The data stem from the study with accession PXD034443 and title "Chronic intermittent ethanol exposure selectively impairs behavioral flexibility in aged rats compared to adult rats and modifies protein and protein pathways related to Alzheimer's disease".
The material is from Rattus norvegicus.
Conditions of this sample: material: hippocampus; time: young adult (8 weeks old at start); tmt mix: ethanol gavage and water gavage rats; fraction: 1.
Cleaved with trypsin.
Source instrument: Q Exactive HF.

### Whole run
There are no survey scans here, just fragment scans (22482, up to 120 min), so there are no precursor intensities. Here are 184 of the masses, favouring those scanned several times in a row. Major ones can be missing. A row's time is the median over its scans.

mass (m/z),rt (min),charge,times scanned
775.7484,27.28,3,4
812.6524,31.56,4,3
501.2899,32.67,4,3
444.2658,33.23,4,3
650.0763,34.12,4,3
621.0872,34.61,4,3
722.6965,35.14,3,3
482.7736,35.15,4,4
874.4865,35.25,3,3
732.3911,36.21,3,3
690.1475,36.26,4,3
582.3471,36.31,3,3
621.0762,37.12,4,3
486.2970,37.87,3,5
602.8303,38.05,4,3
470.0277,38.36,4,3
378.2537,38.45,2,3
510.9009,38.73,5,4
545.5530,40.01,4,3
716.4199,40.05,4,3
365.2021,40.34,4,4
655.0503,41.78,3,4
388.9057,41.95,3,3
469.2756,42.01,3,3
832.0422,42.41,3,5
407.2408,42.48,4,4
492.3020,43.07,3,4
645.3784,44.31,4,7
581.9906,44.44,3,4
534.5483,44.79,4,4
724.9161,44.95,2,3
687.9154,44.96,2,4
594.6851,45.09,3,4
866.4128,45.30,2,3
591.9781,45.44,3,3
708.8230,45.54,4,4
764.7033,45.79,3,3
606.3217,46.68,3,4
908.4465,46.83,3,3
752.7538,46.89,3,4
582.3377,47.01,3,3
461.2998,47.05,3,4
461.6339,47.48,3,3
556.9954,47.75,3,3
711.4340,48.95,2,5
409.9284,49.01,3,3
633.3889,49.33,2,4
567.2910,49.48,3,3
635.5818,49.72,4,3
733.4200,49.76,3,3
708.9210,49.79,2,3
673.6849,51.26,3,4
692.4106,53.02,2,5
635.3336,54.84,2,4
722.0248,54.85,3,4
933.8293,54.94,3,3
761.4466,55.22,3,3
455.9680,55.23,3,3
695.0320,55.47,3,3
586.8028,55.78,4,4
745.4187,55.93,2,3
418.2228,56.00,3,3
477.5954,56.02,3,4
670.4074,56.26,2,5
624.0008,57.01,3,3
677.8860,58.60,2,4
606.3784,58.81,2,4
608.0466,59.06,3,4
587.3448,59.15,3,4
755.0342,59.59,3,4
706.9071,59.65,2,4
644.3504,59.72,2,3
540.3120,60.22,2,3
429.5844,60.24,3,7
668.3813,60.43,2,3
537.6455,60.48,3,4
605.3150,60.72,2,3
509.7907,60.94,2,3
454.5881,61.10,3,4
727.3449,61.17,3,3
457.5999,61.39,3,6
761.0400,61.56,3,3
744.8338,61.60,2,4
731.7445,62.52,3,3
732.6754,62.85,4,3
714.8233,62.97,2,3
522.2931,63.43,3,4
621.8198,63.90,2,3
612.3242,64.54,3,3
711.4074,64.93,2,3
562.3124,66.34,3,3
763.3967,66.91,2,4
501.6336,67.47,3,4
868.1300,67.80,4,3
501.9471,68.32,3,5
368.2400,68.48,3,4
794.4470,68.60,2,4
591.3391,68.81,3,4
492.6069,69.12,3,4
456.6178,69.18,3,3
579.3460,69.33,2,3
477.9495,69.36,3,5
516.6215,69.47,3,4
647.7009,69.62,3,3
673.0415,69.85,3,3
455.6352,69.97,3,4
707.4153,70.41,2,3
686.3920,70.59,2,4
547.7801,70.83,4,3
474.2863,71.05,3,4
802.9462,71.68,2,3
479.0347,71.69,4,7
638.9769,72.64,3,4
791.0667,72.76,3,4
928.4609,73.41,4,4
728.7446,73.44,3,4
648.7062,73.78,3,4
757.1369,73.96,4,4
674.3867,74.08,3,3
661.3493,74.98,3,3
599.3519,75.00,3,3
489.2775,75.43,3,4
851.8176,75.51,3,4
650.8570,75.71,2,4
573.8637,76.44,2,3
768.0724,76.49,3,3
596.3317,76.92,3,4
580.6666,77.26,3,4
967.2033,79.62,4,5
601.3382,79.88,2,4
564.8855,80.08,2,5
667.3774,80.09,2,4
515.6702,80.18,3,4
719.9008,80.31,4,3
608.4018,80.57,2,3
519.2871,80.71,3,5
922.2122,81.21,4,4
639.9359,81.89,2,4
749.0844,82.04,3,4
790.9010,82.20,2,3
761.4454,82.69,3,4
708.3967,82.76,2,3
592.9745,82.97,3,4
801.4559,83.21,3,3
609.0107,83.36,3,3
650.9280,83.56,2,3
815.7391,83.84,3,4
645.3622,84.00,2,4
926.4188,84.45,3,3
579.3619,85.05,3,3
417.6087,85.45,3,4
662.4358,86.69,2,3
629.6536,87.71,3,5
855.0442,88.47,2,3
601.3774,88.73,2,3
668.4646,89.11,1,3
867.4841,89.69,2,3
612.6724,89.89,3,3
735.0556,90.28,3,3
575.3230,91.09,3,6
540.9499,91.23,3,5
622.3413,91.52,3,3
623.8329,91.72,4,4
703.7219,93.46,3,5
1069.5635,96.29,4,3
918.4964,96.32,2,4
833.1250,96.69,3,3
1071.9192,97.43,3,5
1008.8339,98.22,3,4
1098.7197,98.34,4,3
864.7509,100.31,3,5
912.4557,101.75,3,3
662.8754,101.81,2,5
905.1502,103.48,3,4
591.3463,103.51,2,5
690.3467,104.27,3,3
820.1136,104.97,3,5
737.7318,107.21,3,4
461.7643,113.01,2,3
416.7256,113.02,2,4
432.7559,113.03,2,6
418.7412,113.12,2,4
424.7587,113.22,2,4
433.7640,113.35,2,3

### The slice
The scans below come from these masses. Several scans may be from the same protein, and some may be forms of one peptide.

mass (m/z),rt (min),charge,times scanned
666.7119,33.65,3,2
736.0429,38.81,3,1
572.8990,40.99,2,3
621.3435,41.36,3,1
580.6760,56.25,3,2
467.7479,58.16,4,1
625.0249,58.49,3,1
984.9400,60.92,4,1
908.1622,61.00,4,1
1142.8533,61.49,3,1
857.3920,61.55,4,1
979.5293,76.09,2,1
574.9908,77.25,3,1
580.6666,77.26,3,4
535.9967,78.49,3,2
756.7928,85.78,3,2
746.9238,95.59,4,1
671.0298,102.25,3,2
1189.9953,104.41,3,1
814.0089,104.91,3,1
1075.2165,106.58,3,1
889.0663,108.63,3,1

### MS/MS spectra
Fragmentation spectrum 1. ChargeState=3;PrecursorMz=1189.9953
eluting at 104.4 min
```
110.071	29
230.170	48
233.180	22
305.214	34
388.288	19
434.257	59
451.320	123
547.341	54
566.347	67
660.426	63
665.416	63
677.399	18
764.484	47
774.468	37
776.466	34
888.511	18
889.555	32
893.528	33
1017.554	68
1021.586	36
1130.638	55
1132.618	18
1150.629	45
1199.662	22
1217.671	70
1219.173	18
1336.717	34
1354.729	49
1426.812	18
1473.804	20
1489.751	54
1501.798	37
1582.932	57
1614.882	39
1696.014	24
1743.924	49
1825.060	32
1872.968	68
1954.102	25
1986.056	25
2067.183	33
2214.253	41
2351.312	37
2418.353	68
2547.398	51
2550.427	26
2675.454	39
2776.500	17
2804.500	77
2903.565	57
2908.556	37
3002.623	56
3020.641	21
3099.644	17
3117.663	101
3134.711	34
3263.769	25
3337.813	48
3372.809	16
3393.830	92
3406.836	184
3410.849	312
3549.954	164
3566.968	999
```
Possible sequences: {"[+304.2071]-ELINNELSHFLEEIK[+304.2071]EQEVVDK[+304.2071]": "almost certain"}
Source protein: Protein S100-B (S100b, P04631)
Explained peaks: 451.32 y1; 3117.66 b21; 2804.50 b18; 1217.67 b8; 2418.35 b15; 1017.55 b6; 1872.97 b13; 566.35 y2; 660.43 b3; 665.42 y3; 434.26 b1; 1582.93 y8; 2903.57 b19; 3002.62 b20; 1130.64 b7; 547.34 b2; 2547.40 b16; 1354.73 b9; 1743.92 b12; 764.48 y4; 1150.63 y7; 2214.25 y13; 2675.45 b17; 1614.88 b11; 2351.31 y14; 2908.56 y19; 1501.80 b10; 774.47 b4; 1021.59 y6; 1336.72 b9-H2O; 305.21 cleaved tag; 3134.71 y21; 2067.18 y12; 893.53 y5; 1825.06 y10; 110.07 H immonium; 1954.10 y11; 1986.06 b14; 1696.01 y9; 1199.66 b8-H2O; 1473.80 a10; 888.51 b5; 1132.62 y7-H2O; 2776.50 y18-H2O; 3099.64 b21-H2O

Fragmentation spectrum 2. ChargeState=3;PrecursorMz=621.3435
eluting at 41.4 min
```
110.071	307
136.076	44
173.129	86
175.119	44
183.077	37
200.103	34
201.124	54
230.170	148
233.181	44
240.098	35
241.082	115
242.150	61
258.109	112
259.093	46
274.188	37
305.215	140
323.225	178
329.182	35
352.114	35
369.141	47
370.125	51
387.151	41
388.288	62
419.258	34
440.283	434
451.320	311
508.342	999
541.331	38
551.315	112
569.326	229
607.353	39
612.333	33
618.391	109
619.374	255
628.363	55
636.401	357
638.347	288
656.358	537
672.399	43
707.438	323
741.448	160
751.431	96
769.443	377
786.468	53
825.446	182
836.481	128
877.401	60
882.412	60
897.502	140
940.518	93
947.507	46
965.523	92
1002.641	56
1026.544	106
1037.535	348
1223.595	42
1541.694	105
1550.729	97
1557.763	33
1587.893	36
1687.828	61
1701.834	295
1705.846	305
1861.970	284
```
Possible sequences: {"[+304.2071]-YTSLQEEAQGK[+304.2071]": "almost certain"}
Source protein: Kinesin-like protein (Kif3a, A0A8I6AP89)
Explained peaks: 508.34 y2; 656.36 b3; 440.28 a1; 769.44 b4; 636.40 y3; 707.44 y4; 451.32 y1; 638.35 b3-H2O; 619.37 y3-NH3; 569.33 b2; 741.45 a4; 305.22 cleaved tag; 897.50 b5; 836.48 y5; 241.08 internal EE-H2O; 258.11 internal QE; 551.32 b2-H2O; 618.39 y3-H2O; 1026.54 b6; 751.43 b4-H2O; 965.52 y6; 173.13 internal SL-CO; 242.15 internal LQ; 628.36 a3; 201.12 internal SL; 369.14 internal QEE-H2O; 259.09 internal EE; 947.51 y6-H2O; 136.08 Y immonium; 387.15 internal QEE; 541.33 a2; 329.18 internal SLQ; 240.10 internal QE-H2O; 200.10 internal AQ

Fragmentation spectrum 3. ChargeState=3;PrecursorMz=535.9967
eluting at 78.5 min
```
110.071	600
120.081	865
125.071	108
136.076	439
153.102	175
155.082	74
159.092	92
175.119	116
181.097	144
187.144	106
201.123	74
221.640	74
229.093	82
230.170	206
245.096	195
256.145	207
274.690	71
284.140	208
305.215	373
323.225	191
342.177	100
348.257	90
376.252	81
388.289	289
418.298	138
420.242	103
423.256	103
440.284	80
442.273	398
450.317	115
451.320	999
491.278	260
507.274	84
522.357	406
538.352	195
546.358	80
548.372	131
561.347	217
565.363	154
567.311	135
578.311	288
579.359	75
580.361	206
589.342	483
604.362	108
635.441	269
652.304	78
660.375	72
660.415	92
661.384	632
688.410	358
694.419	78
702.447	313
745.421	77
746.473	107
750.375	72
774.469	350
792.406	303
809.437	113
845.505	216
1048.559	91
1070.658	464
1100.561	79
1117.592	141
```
Possible sequences: no reliable match

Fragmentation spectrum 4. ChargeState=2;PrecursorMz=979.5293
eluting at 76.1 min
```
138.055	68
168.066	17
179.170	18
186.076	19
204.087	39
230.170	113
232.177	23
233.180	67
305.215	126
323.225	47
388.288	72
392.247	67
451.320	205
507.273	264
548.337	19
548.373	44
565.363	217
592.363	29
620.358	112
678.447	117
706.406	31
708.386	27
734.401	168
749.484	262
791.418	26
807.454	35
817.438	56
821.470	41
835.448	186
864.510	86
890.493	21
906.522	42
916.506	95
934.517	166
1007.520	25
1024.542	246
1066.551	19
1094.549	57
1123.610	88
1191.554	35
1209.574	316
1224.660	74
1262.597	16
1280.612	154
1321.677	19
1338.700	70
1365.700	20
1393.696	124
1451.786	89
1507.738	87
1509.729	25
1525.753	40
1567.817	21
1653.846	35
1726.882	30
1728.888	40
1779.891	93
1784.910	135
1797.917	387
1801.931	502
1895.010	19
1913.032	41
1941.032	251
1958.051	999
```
Possible sequences: {"[+304.2071]-SDLNTVC[+57.0215]DALNK[+304.2071]": "almost certain"}
Source protein: Tryptophan 5-hydroxylase 2 (Tph2, Q8CGU9)
Explained peaks: 1958.05 parent; 1209.57 b8; 507.27 b2; 749.48 y4; 1024.54 y6; 565.36 y2; 451.32 y1; 835.45 b5; 734.40 b4; 934.52 b6; 1280.61 b9; 305.22 cleaved tag; 1393.70 b10; 678.45 y3; 620.36 b3; 916.51 b6-H2O; 1451.79 y10; 1123.61 y7; 1507.74 b11; 864.51 y5; 1224.66 y8; 1338.70 y9; 392.25 b1; 1094.55 b7; 817.44 b5-H2O; 906.52 a6; 807.45 a5; 1191.55 b8-H2O; 706.41 a4; 592.36 a3; 1007.52 y6-NH3; 1365.70 a10; 1066.55 a7; 1321.68 y9-NH3; 548.34 y2-NH3; 1262.60 b9-H2O

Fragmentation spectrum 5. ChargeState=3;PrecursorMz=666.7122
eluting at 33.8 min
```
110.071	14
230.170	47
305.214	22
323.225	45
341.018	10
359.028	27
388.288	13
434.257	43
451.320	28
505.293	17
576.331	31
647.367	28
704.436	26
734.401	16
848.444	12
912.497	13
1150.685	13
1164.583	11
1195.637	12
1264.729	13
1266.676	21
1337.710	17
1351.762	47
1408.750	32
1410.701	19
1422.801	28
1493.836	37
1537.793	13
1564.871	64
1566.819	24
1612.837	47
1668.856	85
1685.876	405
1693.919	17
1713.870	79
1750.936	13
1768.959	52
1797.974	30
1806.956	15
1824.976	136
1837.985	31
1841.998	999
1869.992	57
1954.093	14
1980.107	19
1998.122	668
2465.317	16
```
Possible sequences: {"[+304.2071]-EAAASNTNTLNRK[+304.2071]": "highly likely"}
Source protein: Voltage-dependent calcium channel gamma-8 subunit (Cacng8, Q8VHW5)
Explained peaks: 1998.12 parent; 1564.87 y12; 1351.76 y9; 434.26 b1; 1493.84 y11; 576.33 b3; 1422.80 y10; 647.37 b4; 451.32 y1; 704.44 y3-NH3; 305.21 cleaved tag; 505.29 b2; 734.40 b5; 1264.73 y8; 1150.69 y7; 848.44 b6; 1164.58 b9

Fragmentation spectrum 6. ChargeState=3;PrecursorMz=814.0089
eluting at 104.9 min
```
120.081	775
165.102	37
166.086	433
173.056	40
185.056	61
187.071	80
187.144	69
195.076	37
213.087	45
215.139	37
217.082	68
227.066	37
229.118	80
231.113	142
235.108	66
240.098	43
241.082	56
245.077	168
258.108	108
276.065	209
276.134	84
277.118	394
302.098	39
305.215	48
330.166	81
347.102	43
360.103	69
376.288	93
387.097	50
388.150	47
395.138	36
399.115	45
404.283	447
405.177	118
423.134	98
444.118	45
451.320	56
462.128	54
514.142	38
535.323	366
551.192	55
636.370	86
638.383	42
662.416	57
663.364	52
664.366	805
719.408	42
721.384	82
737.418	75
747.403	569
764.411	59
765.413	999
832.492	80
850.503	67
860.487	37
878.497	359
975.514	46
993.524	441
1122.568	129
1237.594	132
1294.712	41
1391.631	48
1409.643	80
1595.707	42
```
Possible sequences: {"[+304.2071]-VMETLDEDGDGEC[+57.0215]DFQEF": "almost certain"}
Source protein: Protein S100-B (S100b, P04631)
Explained peaks: 765.41 b4; 664.37 b3; 120.08 F immonium; 747.40 b4-H2O; 404.28 b1; 993.52 b6; 166.09 y1; 277.12 y2-H2O; 535.32 b2; 878.50 b5; 276.07 internal C[+57.0215]D; 245.08 internal DE; 1237.59 b8; 1122.57 b7; 405.18 y3-H2O; 258.11 internal QE; 423.13 internal C[+57.0215]DF; 376.29 a1; 636.37 a3; 276.13 internal FQ; 330.17 internal TLD; 1409.64 b10; 229.12 internal LD; 187.07 internal GE; 737.42 a4; 187.14 internal TL-CO; 360.10 internal DED; 217.08 internal DE-CO; 850.50 a5; 551.19 internal C[+57.0215]DFQ; 462.13 internal DGEC[+57.0215]; 305.22 cleaved tag; 1391.63 b10-H2O; 975.51 b6-H2O; 347.10 internal GEC[+57.0215]; 240.10 internal QE-H2O; 1595.71 b12; 173.06 internal DG; 302.10 internal EDG; 227.07 internal DE-H2O; 215.14 internal TL; 860.49 b5-H2O

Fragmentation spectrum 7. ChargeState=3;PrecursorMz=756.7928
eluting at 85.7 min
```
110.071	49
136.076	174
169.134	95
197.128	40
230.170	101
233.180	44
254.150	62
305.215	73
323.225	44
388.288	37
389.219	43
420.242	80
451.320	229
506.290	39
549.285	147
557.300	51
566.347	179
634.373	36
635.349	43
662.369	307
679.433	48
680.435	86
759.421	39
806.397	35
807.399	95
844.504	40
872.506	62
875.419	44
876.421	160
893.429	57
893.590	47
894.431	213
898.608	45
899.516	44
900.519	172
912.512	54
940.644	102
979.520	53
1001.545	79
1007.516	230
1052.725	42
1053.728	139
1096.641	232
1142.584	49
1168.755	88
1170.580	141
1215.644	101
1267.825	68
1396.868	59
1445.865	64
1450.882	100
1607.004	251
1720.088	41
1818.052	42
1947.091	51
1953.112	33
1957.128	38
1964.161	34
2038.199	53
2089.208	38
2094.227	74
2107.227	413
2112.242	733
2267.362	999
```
Possible sequences: {"[+304.2071]-DELPIEVDLGK[+304.2071]K[+304.2071]": "almost certain"}
Source protein: Required for meiotic nuclear division 5 homolog A (Rmnd5a, A0ABK0M194)
Explained peaks: 662.37 b3; 1607.00 y9; 451.32 y1; 900.52 b11-H2O^2; 549.29 b2; 1053.73 y4; 940.64 y3; 1215.64 b8; 1168.76 y5; 420.24 b1; 1001.55 b6; 305.22 cleaved tag; 1267.83 y6; 872.51 b5; 1396.87 y7; 1818.05 b11; 1720.09 y10; 759.42 b4; 634.37 a3
Likely also present: [+304.2071]-GSGQGDSLYPVGYLDK[+304.2071] (3+, m/z 755.41): 506.29 b3; 566.35 y2; 679.43 y3; 806.40 b6; 893.43 b7; 899.52 y5

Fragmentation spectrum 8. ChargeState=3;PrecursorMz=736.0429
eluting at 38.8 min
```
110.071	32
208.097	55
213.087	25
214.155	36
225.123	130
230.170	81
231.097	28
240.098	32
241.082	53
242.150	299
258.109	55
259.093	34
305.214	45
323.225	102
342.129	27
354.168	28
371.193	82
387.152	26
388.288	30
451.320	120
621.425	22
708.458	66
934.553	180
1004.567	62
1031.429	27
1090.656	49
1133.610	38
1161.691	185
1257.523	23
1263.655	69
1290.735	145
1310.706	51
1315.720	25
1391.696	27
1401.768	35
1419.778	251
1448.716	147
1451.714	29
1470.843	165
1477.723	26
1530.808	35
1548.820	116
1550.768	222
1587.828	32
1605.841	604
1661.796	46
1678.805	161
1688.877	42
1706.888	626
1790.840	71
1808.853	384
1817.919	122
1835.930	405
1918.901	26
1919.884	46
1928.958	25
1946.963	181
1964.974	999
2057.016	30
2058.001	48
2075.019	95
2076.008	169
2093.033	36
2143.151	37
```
Possible sequences: {"LQEETGEEEARPESGLK[+304.2071]": "almost certain"}
Source protein: Chloride intracellular channel protein 6 (Clic6, Q811Q2)
Explained peaks: 1964.97 y15; 1706.89 y13; 1605.84 y12; 1835.93 y14; 242.15 b2; 1419.78 y10; 1161.69 y8; 1946.96 y15-H2O; 934.55 y6; 2076.01 y16-NH3; 1290.74 y9; 225.12 b2-NH3; 1817.92 y14-H2O; 451.32 y1; 1548.82 y11; 2075.02 y16-H2O; 371.19 b3; 708.46 y4; 258.11 internal QE; 241.08 internal EE-H2O; 1090.66 y7; 305.21 cleaved tag; 1688.88 y13-H2O; 214.16 a2; 2093.03 y16; 1401.77 y10-H2O; 1530.81 y11-H2O; 259.09 internal EE; 1587.83 y12-H2O; 240.10 internal QE-H2O; 231.10 internal ET; 354.17 b3-NH3; 387.15 internal QEE; 213.09 internal ET-H2O; 621.43 y3

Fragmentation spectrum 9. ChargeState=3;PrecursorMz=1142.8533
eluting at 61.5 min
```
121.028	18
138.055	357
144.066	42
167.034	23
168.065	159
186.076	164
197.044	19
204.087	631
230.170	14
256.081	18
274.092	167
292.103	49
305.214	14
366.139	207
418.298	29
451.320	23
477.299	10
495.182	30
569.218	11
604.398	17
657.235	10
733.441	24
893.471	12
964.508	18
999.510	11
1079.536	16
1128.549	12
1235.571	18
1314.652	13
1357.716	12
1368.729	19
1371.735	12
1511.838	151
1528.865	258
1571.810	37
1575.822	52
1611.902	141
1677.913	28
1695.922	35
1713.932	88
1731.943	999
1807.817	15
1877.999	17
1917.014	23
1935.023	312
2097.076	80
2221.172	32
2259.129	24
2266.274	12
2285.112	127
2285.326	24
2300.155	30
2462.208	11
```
Possible sequences: {"[+304.2071]-LSVEC[+57.0215]AN[+1897.6821]K[+304.2071]": "highly likely"}
Source protein: Synaptophysin (Syp, P07825)
Explained peaks: 1731.94 Y1; 204.09 HexNAc; 138.06 HexNAc fragment; 1935.02 Y2; 1528.87 Y0; 366.14 HexHexNAc; 274.09 NeuAc-H2O; 186.08 HexNAc-H2O; 168.07 HexNAc-2H2O; 2097.08 Y3; 292.10 NeuAc; 144.07 HexNAc fragment; 418.30 b1; 733.44 b4; 2259.13 Y4; 451.32 y1; 964.51 b6; 604.40 b3; 1878.00 Y1+Fuc; 305.21 cleaved tag; 893.47 b5; 657.24 HexHexNAcNeuAc

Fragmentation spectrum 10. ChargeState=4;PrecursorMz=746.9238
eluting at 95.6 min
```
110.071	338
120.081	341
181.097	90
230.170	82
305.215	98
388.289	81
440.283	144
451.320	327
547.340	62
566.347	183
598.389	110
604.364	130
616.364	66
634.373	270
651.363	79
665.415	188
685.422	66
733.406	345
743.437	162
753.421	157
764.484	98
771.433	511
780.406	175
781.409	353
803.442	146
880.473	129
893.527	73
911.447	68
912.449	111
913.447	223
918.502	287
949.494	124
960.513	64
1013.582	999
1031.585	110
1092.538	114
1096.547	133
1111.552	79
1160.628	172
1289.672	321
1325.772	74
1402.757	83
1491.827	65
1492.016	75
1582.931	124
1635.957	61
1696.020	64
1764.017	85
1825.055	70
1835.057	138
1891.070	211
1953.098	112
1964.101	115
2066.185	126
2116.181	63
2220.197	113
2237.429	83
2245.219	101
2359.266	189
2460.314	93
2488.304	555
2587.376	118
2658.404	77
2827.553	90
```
Relative to scan 1, the neutral mass is about 583.30 Da lighter. The peaks in common include that scan's y1, y2, y3, y4, y5, y8, y9 and y10. Moved by the same mass: that scan's b8 to 634.37 (b3 here), b9 to 771.43 (b4 here), b10 to 918.50 (b5 here), b11 to 1031.59 (b6 here), b12 to 1160.63 (b7 here).
Possible sequences: {"[+304.2071]-ELSHFLEEIK[+304.2071]EQEVVDK[+304.2071]": "almost certain"}
Source protein: Protein S100-B (S100b, P04631)
Explained peaks: 1013.58 b6-H2O; 771.43 b4; 120.08 F immonium; 110.07 H immonium; 451.32 y1; 1289.67 b8; 918.50 b5; 634.37 b3; 665.42 y3; 566.35 y2; 1160.63 b7; 743.44 a4; 753.42 b4-H2O; 1835.06 b10; 1582.93 y8; 1964.10 b11; 1031.59 b6; 764.48 y4; 305.22 cleaved tag; 1402.76 b9; 893.53 y5; 1825.06 y10; 616.36 b3-H2O; 1696.02 y9; 547.34 b2

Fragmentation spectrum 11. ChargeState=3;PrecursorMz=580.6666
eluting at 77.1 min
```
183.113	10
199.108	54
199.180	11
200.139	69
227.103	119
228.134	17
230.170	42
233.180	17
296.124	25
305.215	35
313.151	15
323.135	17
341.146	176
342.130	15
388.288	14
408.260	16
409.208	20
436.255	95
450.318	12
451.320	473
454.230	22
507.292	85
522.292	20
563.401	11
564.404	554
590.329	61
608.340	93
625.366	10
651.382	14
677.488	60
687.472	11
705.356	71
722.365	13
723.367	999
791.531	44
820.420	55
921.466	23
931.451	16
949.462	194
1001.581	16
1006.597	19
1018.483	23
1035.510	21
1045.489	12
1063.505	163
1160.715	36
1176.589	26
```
Possible sequences: {"[+304.2071]-MATDPENIIK[+304.2071]": "almost certain"}
Source protein: Synaptophysin (Syp, P07825)
Explained peaks: 723.37 b4; 564.40 y2; 451.32 y1; 949.46 b6; 341.15 internal PEN; 1063.51 b7; 227.10 internal PE; 436.26 b1; 608.34 b3; 507.29 b2; 705.36 b4-H2O; 200.14 internal NI-CO; 590.33 b3-H2O; 677.49 y3; 820.42 b5; 199.11 internal PE-CO; 791.53 y4; 305.22 cleaved tag; 1176.59 b8; 921.47 a6; 454.23 internal PENI; 1035.51 a7; 228.13 internal NI; 323.14 internal PEN-H2O; 931.45 b6-H2O; 408.26 a1; 342.13 internal DPE; 1045.49 b7-H2O

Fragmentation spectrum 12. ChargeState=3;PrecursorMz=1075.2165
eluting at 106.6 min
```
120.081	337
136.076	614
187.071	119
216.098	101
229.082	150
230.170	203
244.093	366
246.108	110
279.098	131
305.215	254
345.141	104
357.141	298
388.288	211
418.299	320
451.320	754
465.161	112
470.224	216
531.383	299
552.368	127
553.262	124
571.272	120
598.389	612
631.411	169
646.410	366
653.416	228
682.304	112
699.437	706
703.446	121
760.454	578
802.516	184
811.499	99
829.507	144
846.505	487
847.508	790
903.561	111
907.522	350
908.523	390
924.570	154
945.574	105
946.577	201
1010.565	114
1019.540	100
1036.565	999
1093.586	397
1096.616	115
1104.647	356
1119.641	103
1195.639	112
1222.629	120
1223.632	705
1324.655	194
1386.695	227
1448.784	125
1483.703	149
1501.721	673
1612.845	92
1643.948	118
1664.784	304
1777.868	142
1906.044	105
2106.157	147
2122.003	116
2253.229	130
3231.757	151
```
Possible sequences: {"[+304.2071]-LIDNFEGEYDYITNEGTVFTFK[+304.2071]": "almost certain"}
Source protein: Prolyl endopeptidase (Prep, O70196)
Explained peaks: 1036.57 b6; 451.32 y1; 699.44 y3; 136.08 Y immonium; 598.39 y2; 760.45 b4; 846.51 y4; 1093.59 b7; 908.52 b5 isotope; 646.41 b3; 244.09 internal NE; 907.52 b5; 120.08 F immonium; 418.30 b1; 531.38 b2; 305.22 cleaved tag; 1483.70 b10-NH3; 279.10 internal YD; 1222.63 b8; 187.07 internal EG; 465.16 internal GEYD; 945.57 y5; 345.14 internal TNE; 216.10 internal TN; 1019.54 b6-NH3

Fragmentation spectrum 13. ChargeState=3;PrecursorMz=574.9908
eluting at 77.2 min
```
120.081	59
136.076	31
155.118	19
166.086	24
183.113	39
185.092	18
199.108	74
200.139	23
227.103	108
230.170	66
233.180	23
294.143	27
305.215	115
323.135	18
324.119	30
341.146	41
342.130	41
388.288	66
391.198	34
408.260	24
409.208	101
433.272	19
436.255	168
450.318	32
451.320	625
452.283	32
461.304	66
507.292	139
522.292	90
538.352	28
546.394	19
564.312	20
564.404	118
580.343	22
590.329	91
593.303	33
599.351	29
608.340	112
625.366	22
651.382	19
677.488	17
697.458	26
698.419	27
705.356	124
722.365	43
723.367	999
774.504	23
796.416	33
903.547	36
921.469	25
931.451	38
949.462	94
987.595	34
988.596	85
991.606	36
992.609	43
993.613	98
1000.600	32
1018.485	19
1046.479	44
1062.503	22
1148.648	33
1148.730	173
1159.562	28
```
Relative to scan 11, this peptide measures about 17.03 Da lighter. Recurring here: that scan's b1, b2, b3, b4, b6, y1, y2 and y3. Shifted by that mass: that scan's b7 to 1046.48, b8 to 1159.56, y4 to 774.50.
Possible sequences: {"[+304.2071]-MATDPEN[-17.0265]IIK[+304.2071]": "highly likely"}
Source protein: Synaptophysin (Syp, P07825)
Explained peaks: 723.37 b4; 451.32 y1; 436.26 b1; 507.29 b2; 705.36 b4-H2O; 564.40 y2; 305.22 cleaved tag; 608.34 b3; 227.10 internal PE; 949.46 b6; 590.33 b3-H2O; 199.11 internal PE-CO; 1046.48 b7; 342.13 internal DPE; 931.45 b6-H2O; 903.55 y5; 1000.60 y6; 324.12 internal PEN[-17.0265]; 1159.56 b8; 921.47 a6; 408.26 a1; 774.50 y4; 580.34 a3; 1018.49 a7; 546.39 y2-H2O; 677.49 y3

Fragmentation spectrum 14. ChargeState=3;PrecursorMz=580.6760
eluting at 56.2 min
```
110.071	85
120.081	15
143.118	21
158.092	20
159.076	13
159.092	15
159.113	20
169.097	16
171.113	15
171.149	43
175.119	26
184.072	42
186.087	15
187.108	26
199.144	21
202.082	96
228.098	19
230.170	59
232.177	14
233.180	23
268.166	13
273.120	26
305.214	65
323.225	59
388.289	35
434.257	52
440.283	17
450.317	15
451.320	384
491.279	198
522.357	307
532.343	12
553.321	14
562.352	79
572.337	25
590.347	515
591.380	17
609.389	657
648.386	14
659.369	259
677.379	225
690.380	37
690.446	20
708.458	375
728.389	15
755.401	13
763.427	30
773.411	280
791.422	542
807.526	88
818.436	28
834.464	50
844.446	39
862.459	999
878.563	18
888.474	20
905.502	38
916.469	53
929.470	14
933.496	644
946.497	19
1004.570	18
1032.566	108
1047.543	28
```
Possible sequences: {"[+304.2071]-EGVSNAAVVSAK[+304.2071]": "almost certain"}
Source protein: Nuclear restricted protein in brain (Enc1, A0A8I5Y5L9)
Explained peaks: 862.46 b6; 609.39 y3; 933.50 b7; 791.42 b5; 590.35 b3; 451.32 y1; 708.46 y4; 522.36 y2; 773.41 b5-H2O; 659.37 b4-H2O; 677.38 b4; 491.28 b2; 1032.57 b8; 202.08 internal SN; 807.53 y5; 562.35 a3; 305.21 cleaved tag; 916.47 b7-NH3; 434.26 b1; 834.46 a6; 171.15 internal VV-CO; 184.07 internal SN-H2O; 844.45 b6-H2O; 905.50 a7; 763.43 a5; 187.11 internal VS; 273.12 internal SNA; 572.34 b3-H2O; 143.12 internal AV-CO; 199.14 internal VV; 690.45 y4-H2O; 159.11 internal VS-CO; 158.09 internal NA-CO; 878.56 y6; 1004.57 a8; 591.38 y3-H2O; 169.10 internal VS-H2O; 186.09 internal NA; 171.11 internal AV; 159.08 internal SA

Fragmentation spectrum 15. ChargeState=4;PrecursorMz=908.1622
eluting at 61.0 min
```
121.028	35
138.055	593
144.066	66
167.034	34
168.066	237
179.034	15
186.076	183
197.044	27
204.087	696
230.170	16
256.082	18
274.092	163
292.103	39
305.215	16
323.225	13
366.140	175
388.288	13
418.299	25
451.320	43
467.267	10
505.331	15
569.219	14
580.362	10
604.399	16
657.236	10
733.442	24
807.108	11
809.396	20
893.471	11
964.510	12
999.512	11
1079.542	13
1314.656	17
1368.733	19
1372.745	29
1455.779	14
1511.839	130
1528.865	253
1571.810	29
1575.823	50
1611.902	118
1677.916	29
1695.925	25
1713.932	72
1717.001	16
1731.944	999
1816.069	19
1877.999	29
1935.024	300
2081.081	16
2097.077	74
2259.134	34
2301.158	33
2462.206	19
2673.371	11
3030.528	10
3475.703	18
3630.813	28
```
Possible sequences: {"[+304.2071]-LSVEC[+57.0215]AN[+2100.7615]K[+304.2071]": "highly likely"}
Source protein: Synaptophysin (Syp, P07825)
Explained peaks: 1731.94 Y1; 204.09 HexNAc; 138.06 HexNAc fragment; 1935.02 Y2; 1528.87 Y0; 168.07 HexNAc-2H2O; 186.08 HexNAc-H2O; 366.14 HexHexNAc; 274.09 NeuAc-H2O; 2097.08 Y3; 144.07 HexNAc fragment; 451.32 y1; 292.10 NeuAc; 2259.13 Y4; 1878.00 Y1+Fuc; 418.30 b1; 733.44 b4; 604.40 b3; 2081.08 Y2+Fuc; 305.22 cleaved tag; 505.33 b2; 964.51 b6; 893.47 b5; 657.24 HexHexNAcNeuAc

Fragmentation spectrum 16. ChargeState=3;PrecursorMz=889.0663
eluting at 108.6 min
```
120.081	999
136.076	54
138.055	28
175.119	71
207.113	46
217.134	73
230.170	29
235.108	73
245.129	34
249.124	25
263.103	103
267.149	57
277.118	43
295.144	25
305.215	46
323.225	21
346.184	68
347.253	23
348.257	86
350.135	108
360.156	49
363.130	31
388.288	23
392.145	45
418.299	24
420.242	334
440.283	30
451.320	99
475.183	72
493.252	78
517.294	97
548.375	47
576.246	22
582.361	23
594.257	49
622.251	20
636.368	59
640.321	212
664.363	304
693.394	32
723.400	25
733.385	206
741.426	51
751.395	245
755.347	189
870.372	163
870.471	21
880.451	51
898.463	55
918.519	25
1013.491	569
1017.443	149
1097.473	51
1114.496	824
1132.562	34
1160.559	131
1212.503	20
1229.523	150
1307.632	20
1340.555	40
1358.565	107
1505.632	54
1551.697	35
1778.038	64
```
Possible sequences: {"[+304.2071]-DPFSFDFFEDPFDDFFGNR": "almost certain"}
Source protein: DnaJ homolog subfamily B member 6 (Dnajb6, Q6AYU3)
Explained peaks: 120.08 F immonium; 1114.50 y9; 1013.49 b6; 420.24 b1; 664.36 b3; 751.40 b4; 640.32 y5; 733.39 b4-H2O; 755.35 y6; 870.37 y7; 1229.52 y10; 1017.44 y8; 1160.56 b7; 350.14 internal SFD; 1358.57 y11; 263.10 internal FD; 517.29 b2; 493.25 y4; 235.11 internal FS; 217.13 internal PF-CO; 475.18 internal DPFD; 175.12 y1; 346.18 y3; 636.37 a3; 267.15 internal FF-CO; 898.46 b5; 1505.63 y12; 880.45 b5-H2O; 1097.47 y9-NH3; 360.16 internal DPF; 594.26 internal PFSFD; 305.22 cleaved tag; 207.11 internal FS-CO; 392.15 internal FED; 277.12 internal FE; 1340.56 y11-H2O; 1551.70 b10; 1132.56 a7; 245.13 internal PF; 249.12 internal FE-CO; 723.40 a4; 295.14 internal FF; 870.47 a5; 1212.50 y10-NH3; 622.25 internal PFDDF; 1307.63 b8

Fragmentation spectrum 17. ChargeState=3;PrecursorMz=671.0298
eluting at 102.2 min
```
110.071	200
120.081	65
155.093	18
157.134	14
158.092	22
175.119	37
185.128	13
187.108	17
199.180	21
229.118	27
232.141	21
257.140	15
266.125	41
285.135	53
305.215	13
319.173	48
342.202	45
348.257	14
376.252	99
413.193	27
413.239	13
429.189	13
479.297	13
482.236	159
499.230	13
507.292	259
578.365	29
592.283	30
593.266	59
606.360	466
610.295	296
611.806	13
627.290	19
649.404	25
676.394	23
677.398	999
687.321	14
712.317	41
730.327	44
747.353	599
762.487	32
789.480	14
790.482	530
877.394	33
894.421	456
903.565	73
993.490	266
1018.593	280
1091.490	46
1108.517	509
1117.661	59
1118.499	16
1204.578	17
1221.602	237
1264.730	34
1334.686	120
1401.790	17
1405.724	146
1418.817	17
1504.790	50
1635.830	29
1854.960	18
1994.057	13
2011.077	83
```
Possible sequences: {"[+304.2071]-AMVALIDVFHQYSGR": "almost certain"}
Source protein: Protein S100-B (S100b, P04631)
Explained peaks: 677.40 b4; 747.35 y6; 790.48 b5; 1108.52 y9; 606.36 b3; 894.42 y7; 610.30 y5; 1018.59 b7; 993.49 y8; 507.29 b2; 1221.60 y10; 110.07 H immonium; 482.24 y4; 1405.72 y12; 1334.69 y11; 376.25 b1; 2011.08 parent; 903.57 b6; 120.08 F immonium; 1117.66 b8; 593.27 y5-NH3; 285.14 internal FH; 1504.79 y13; 319.17 y3; 1091.49 y9-NH3; 342.20 internal LID; 730.33 y6-NH3; 266.13 internal HQ; 175.12 y1; 1264.73 b9; 877.39 y7-NH3; 762.49 a5; 592.28 y5-H2O; 578.37 a3; 1635.83 y14; 229.12 internal ID; 413.19 internal FHQ; 649.40 a4; 158.09 y1-NH3; 232.14 y2; 1204.58 y10-NH3; 1401.79 b10; 257.14 internal FH-CO; 157.13 internal AL-CO; 348.26 a1; 429.19 internal HQY; 185.13 internal AL; 499.23 internal DVFH; 305.22 cleaved tag; 413.24 internal ALID; 479.30 a2

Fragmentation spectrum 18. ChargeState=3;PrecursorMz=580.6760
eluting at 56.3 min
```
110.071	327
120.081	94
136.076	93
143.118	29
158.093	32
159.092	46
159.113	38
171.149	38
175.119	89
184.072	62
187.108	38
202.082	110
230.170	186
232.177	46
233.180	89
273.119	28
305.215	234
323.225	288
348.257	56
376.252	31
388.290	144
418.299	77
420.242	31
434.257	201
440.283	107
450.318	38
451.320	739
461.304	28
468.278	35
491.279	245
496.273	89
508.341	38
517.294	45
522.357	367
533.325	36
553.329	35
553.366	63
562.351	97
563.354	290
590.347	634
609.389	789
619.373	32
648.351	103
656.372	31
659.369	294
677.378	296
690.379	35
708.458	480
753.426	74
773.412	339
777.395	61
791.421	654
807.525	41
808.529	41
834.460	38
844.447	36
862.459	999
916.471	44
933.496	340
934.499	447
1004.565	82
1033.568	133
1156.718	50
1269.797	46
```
Same precursor as scan 14 and at about the same time. Shared peaks include that scan's b5, b6, b7, y1, y2, y3, y4 and y5.
Possible sequences: {"[+304.2071]-EGVSNAAVVSAK[+304.2071]": "almost certain"}
Source protein: Nuclear restricted protein in brain (Enc1, A0A8I5Y5L9)
Explained peaks: 862.46 b6; 609.39 y3; 451.32 y1; 791.42 b5; 590.35 b3; 708.46 y4; 522.36 y2; 933.50 b7; 773.41 b5-H2O; 677.38 b4; 659.37 b4-H2O; 491.28 b2; 305.22 cleaved tag; 434.26 b1; 202.08 internal SN; 562.35 a3; 184.07 internal SN-H2O; 916.47 b7-NH3; 808.53 y5 isotope; 807.53 y5; 187.11 internal VS; 834.46 a6; 159.11 internal VS-CO; 844.45 b6-H2O; 273.12 internal SNA

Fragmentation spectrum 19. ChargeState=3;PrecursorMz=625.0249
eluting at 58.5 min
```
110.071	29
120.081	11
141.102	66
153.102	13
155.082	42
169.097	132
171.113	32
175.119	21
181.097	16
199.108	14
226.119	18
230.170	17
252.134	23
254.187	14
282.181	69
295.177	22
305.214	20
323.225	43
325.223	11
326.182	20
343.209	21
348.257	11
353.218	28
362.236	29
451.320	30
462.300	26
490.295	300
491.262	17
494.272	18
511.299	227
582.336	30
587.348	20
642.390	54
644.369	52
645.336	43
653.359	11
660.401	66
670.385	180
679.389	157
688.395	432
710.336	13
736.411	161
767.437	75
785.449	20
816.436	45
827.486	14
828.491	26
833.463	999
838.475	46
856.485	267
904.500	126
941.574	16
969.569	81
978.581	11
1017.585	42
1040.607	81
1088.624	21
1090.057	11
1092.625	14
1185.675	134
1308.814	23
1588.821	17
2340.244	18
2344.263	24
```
Possible sequences: {"[+304.2071]-GQPTPALAPGPAPAPAR": "almost certain"}
Source protein: DnaJ homolog subfamily B member 6 (Dnajb6, Q6AYU3)
Explained peaks: 833.46 y9; 688.40 b4; 490.30 b2; 856.49 b6; 511.30 y5; 670.39 b4-H2O; 736.41 y8; 679.39 y7; 1185.68 y13; 169.10 internal PA; 904.50 y10; 969.57 b7; 1040.61 b8; 767.44 b5-H2O; 282.18 internal PAL; 660.40 a4; 141.10 internal PA-CO; 838.48 b6-H2O; 816.44 y9-NH3; 1017.59 y11; 155.08 internal PG; 171.11 internal PT-CO; 582.34 y6; 362.24 b1; 353.22 internal PALA; 828.49 a6; 462.30 a2; 252.13 internal PGP; 175.12 y1; 1088.62 y12; 343.21 y3; 305.21 cleaved tag; 587.35 b3; 785.45 b5; 326.18 y3-NH3; 494.27 y5-NH3; 226.12 internal QP; 491.26 internal PGPAPA; 941.57 a7; 181.10 internal PT-H2O; 199.11 internal PT

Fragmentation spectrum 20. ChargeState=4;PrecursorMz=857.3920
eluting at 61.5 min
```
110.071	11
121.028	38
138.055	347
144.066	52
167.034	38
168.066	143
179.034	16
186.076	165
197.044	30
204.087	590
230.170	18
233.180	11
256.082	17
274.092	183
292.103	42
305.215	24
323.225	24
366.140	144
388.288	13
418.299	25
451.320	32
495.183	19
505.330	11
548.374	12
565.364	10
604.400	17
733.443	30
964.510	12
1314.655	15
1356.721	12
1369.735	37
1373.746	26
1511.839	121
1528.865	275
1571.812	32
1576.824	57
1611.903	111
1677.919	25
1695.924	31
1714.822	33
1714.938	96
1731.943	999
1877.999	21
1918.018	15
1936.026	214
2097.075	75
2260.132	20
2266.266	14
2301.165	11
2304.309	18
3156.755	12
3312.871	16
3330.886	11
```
Possible sequences: {"[+304.2071]-LSVEC[+57.0215]AN[+1897.6821]K[+304.2071]": "highly likely"}
Source protein: Synaptophysin (Syp, P07825)
Explained peaks: 1731.94 Y1; 204.09 HexNAc; 138.06 HexNAc fragment; 1528.87 Y0; 274.09 NeuAc-H2O; 186.08 HexNAc-H2O; 366.14 HexHexNAc; 168.07 HexNAc-2H2O; 2097.08 Y3; 144.07 HexNAc fragment; 292.10 NeuAc; 451.32 y1; 733.44 b4; 418.30 b1; 305.22 cleaved tag; 1878.00 Y1+Fuc; 604.40 b3; 964.51 b6; 505.33 b2; 565.36 y2

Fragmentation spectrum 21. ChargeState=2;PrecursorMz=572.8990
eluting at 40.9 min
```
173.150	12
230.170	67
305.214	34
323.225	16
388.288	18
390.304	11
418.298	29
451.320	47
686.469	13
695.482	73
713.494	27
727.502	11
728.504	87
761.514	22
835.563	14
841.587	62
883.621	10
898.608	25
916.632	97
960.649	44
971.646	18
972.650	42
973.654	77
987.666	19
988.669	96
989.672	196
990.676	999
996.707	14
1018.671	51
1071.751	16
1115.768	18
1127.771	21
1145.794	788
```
Possible sequences: none found

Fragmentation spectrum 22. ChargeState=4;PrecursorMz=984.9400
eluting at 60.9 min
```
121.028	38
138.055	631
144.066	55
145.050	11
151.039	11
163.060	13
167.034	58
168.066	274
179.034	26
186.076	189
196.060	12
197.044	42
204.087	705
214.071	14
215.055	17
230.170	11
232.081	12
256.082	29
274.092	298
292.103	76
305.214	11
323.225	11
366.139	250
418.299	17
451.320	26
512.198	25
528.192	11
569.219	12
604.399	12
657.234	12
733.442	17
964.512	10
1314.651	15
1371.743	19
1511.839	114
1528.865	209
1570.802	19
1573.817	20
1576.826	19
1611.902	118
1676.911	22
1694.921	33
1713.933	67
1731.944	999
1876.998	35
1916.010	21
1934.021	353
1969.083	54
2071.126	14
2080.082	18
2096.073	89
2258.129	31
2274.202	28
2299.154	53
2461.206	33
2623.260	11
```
Possible sequences: {"[+304.2071]-LSVEC[+57.0215]ANK[+304.2071], glycosylated (about 2408 Da of glycan, composition uncertain)": "highly likely"}
Source protein: Synaptophysin (Syp, P07825)
Explained peaks: 1731.94 Y1; 204.09 HexNAc; 138.06 HexNAc fragment; 274.09 NeuAc-H2O; 168.07 HexNAc-2H2O; 366.14 HexHexNAc; 1528.87 Y0; 186.08 HexNAc-H2O; 292.10 NeuAc; 144.07 HexNAc fragment; 451.32 y1; 418.30 b1; 733.44 b4; 657.23 HexHexNAcNeuAc; 604.40 b3; 528.19 Hex2HexNAc; 305.21 cleaved tag; 964.51 b6

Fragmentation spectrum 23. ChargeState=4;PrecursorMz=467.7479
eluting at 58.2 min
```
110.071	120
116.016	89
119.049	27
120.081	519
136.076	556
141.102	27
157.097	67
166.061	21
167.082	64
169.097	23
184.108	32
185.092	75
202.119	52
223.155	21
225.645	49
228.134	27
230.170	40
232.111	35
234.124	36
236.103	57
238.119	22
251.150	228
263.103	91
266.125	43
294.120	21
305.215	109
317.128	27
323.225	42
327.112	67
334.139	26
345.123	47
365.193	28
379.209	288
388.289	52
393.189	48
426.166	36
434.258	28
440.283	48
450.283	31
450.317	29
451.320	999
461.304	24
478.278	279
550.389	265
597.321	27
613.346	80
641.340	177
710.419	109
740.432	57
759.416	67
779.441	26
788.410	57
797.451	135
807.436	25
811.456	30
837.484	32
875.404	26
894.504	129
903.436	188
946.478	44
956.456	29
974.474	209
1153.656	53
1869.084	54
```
Possible sequences: {"LHQVYFDAPSC[+57.0215]VK[+304.2071]": "almost certain"}
Source protein: Synaptophysin (Syp, P07825)
Explained peaks: 451.32 y1; 136.08 Y immonium; 120.08 F immonium; 379.21 b3; 478.28 b4; 550.39 y2; 251.15 b2; 974.47 b8; 903.44 b7; 641.34 b5; 797.45 y4; 894.50 y5; 110.07 H immonium; 305.22 cleaved tag; 710.42 y3; 263.10 internal FD; 613.35 a5; 185.09 internal PS; 327.11 internal PSC[+57.0215]-H2O; 157.10 internal PS-CO; 167.08 internal PS-H2O; 788.41 b6; 345.12 internal PSC[+57.0215]; 946.48 a8; 266.13 internal HQ; 426.17 internal YFD; 450.28 a4; 956.46 b8-H2O; 365.19 internal HQV; 228.13 internal QV; 141.10 internal AP-CO; 779.44 y4-H2O; 334.14 internal FDA; 169.10 internal AP; 223.16 a2

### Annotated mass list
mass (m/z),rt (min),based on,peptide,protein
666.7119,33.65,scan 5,[+304.2071]-EAAASNTNTLNRK[+304.2071],Cacng8
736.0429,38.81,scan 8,LQEETGEEEARPESGLK[+304.2071],Clic6
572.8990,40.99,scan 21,unassigned,-
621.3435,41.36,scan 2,[+304.2071]-YTSLQEEAQGK[+304.2071],Kif3a
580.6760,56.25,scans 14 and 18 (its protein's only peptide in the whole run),[+304.2071]-EGVSNAAVVSAK[+304.2071],Enc1 (rests on one peptide)
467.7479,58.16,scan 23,LHQVYFDAPSC[+57.0215]VK[+304.2071],Syp
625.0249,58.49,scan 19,[+304.2071]-GQPTPALAPGPAPAPAR,Dnajb6
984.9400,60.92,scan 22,[+304.2071]-LSVEC[+57.0215]ANK[+304.2071] carrying about 2408 Da of N-glycan of unsettled composition,Syp
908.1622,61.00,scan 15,[+304.2071]-LSVEC[+57.0215]AN[+2100.7615]K[+304.2071],Syp
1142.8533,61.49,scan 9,[+304.2071]-LSVEC[+57.0215]AN[+1897.6821]K[+304.2071],Syp
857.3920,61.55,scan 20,[+304.2071]-LSVEC[+57.0215]AN[+1897.6821]K[+304.2071],Syp
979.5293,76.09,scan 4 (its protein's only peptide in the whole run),[+304.2071]-SDLNTVC[+57.0215]DALNK[+304.2071],Tph2 (rests on one peptide)
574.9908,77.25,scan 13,[+304.2071]-MATDPEN[-17.0265]IIK[+304.2071],Syp
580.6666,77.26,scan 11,[+304.2071]-MATDPENIIK[+304.2071],Syp
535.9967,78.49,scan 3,unassigned,-
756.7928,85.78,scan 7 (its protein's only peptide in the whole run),[+304.2071]-DELPIEVDLGK[+304.2071]K[+304.2071],Rmnd5a (rests on one peptide)
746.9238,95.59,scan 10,[+304.2071]-ELSHFLEEIK[+304.2071]EQEVVDK[+304.2071],S100b
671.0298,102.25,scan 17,[+304.2071]-AMVALIDVFHQYSGR,S100b
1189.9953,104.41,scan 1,[+304.2071]-ELINNELSHFLEEIK[+304.2071]EQEVVDK[+304.2071],S100b
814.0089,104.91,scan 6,[+304.2071]-VMETLDEDGDGEC[+57.0215]DFQEF,S100b
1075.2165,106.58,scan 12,[+304.2071]-LIDNFEGEYDYITNEGTVFTFK[+304.2071],Prep
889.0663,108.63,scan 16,[+304.2071]-DPFSFDFFEDPFDDFFGNR,Dnajb6

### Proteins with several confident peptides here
- Scans 1, 6, 10 and 17: 4 peptides of Protein S100-B (S100b, P04631). These scans cover residues 7-21 and 35-74 of its 92 residues.
- Scans 9, 11, 13, 15, 20, 22 and 23: 3 peptides of Synaptophysin (Syp, P07825). These scans cover residues 47-54, 71-83 and 164-173 of its 307 residues.
- Scans 16 and 19: 2 peptides of DnaJ homolog subfamily B member 6 (Dnajb6, Q6AYU3). These scans cover residues 109-127 and 247-263 of its 357 residues.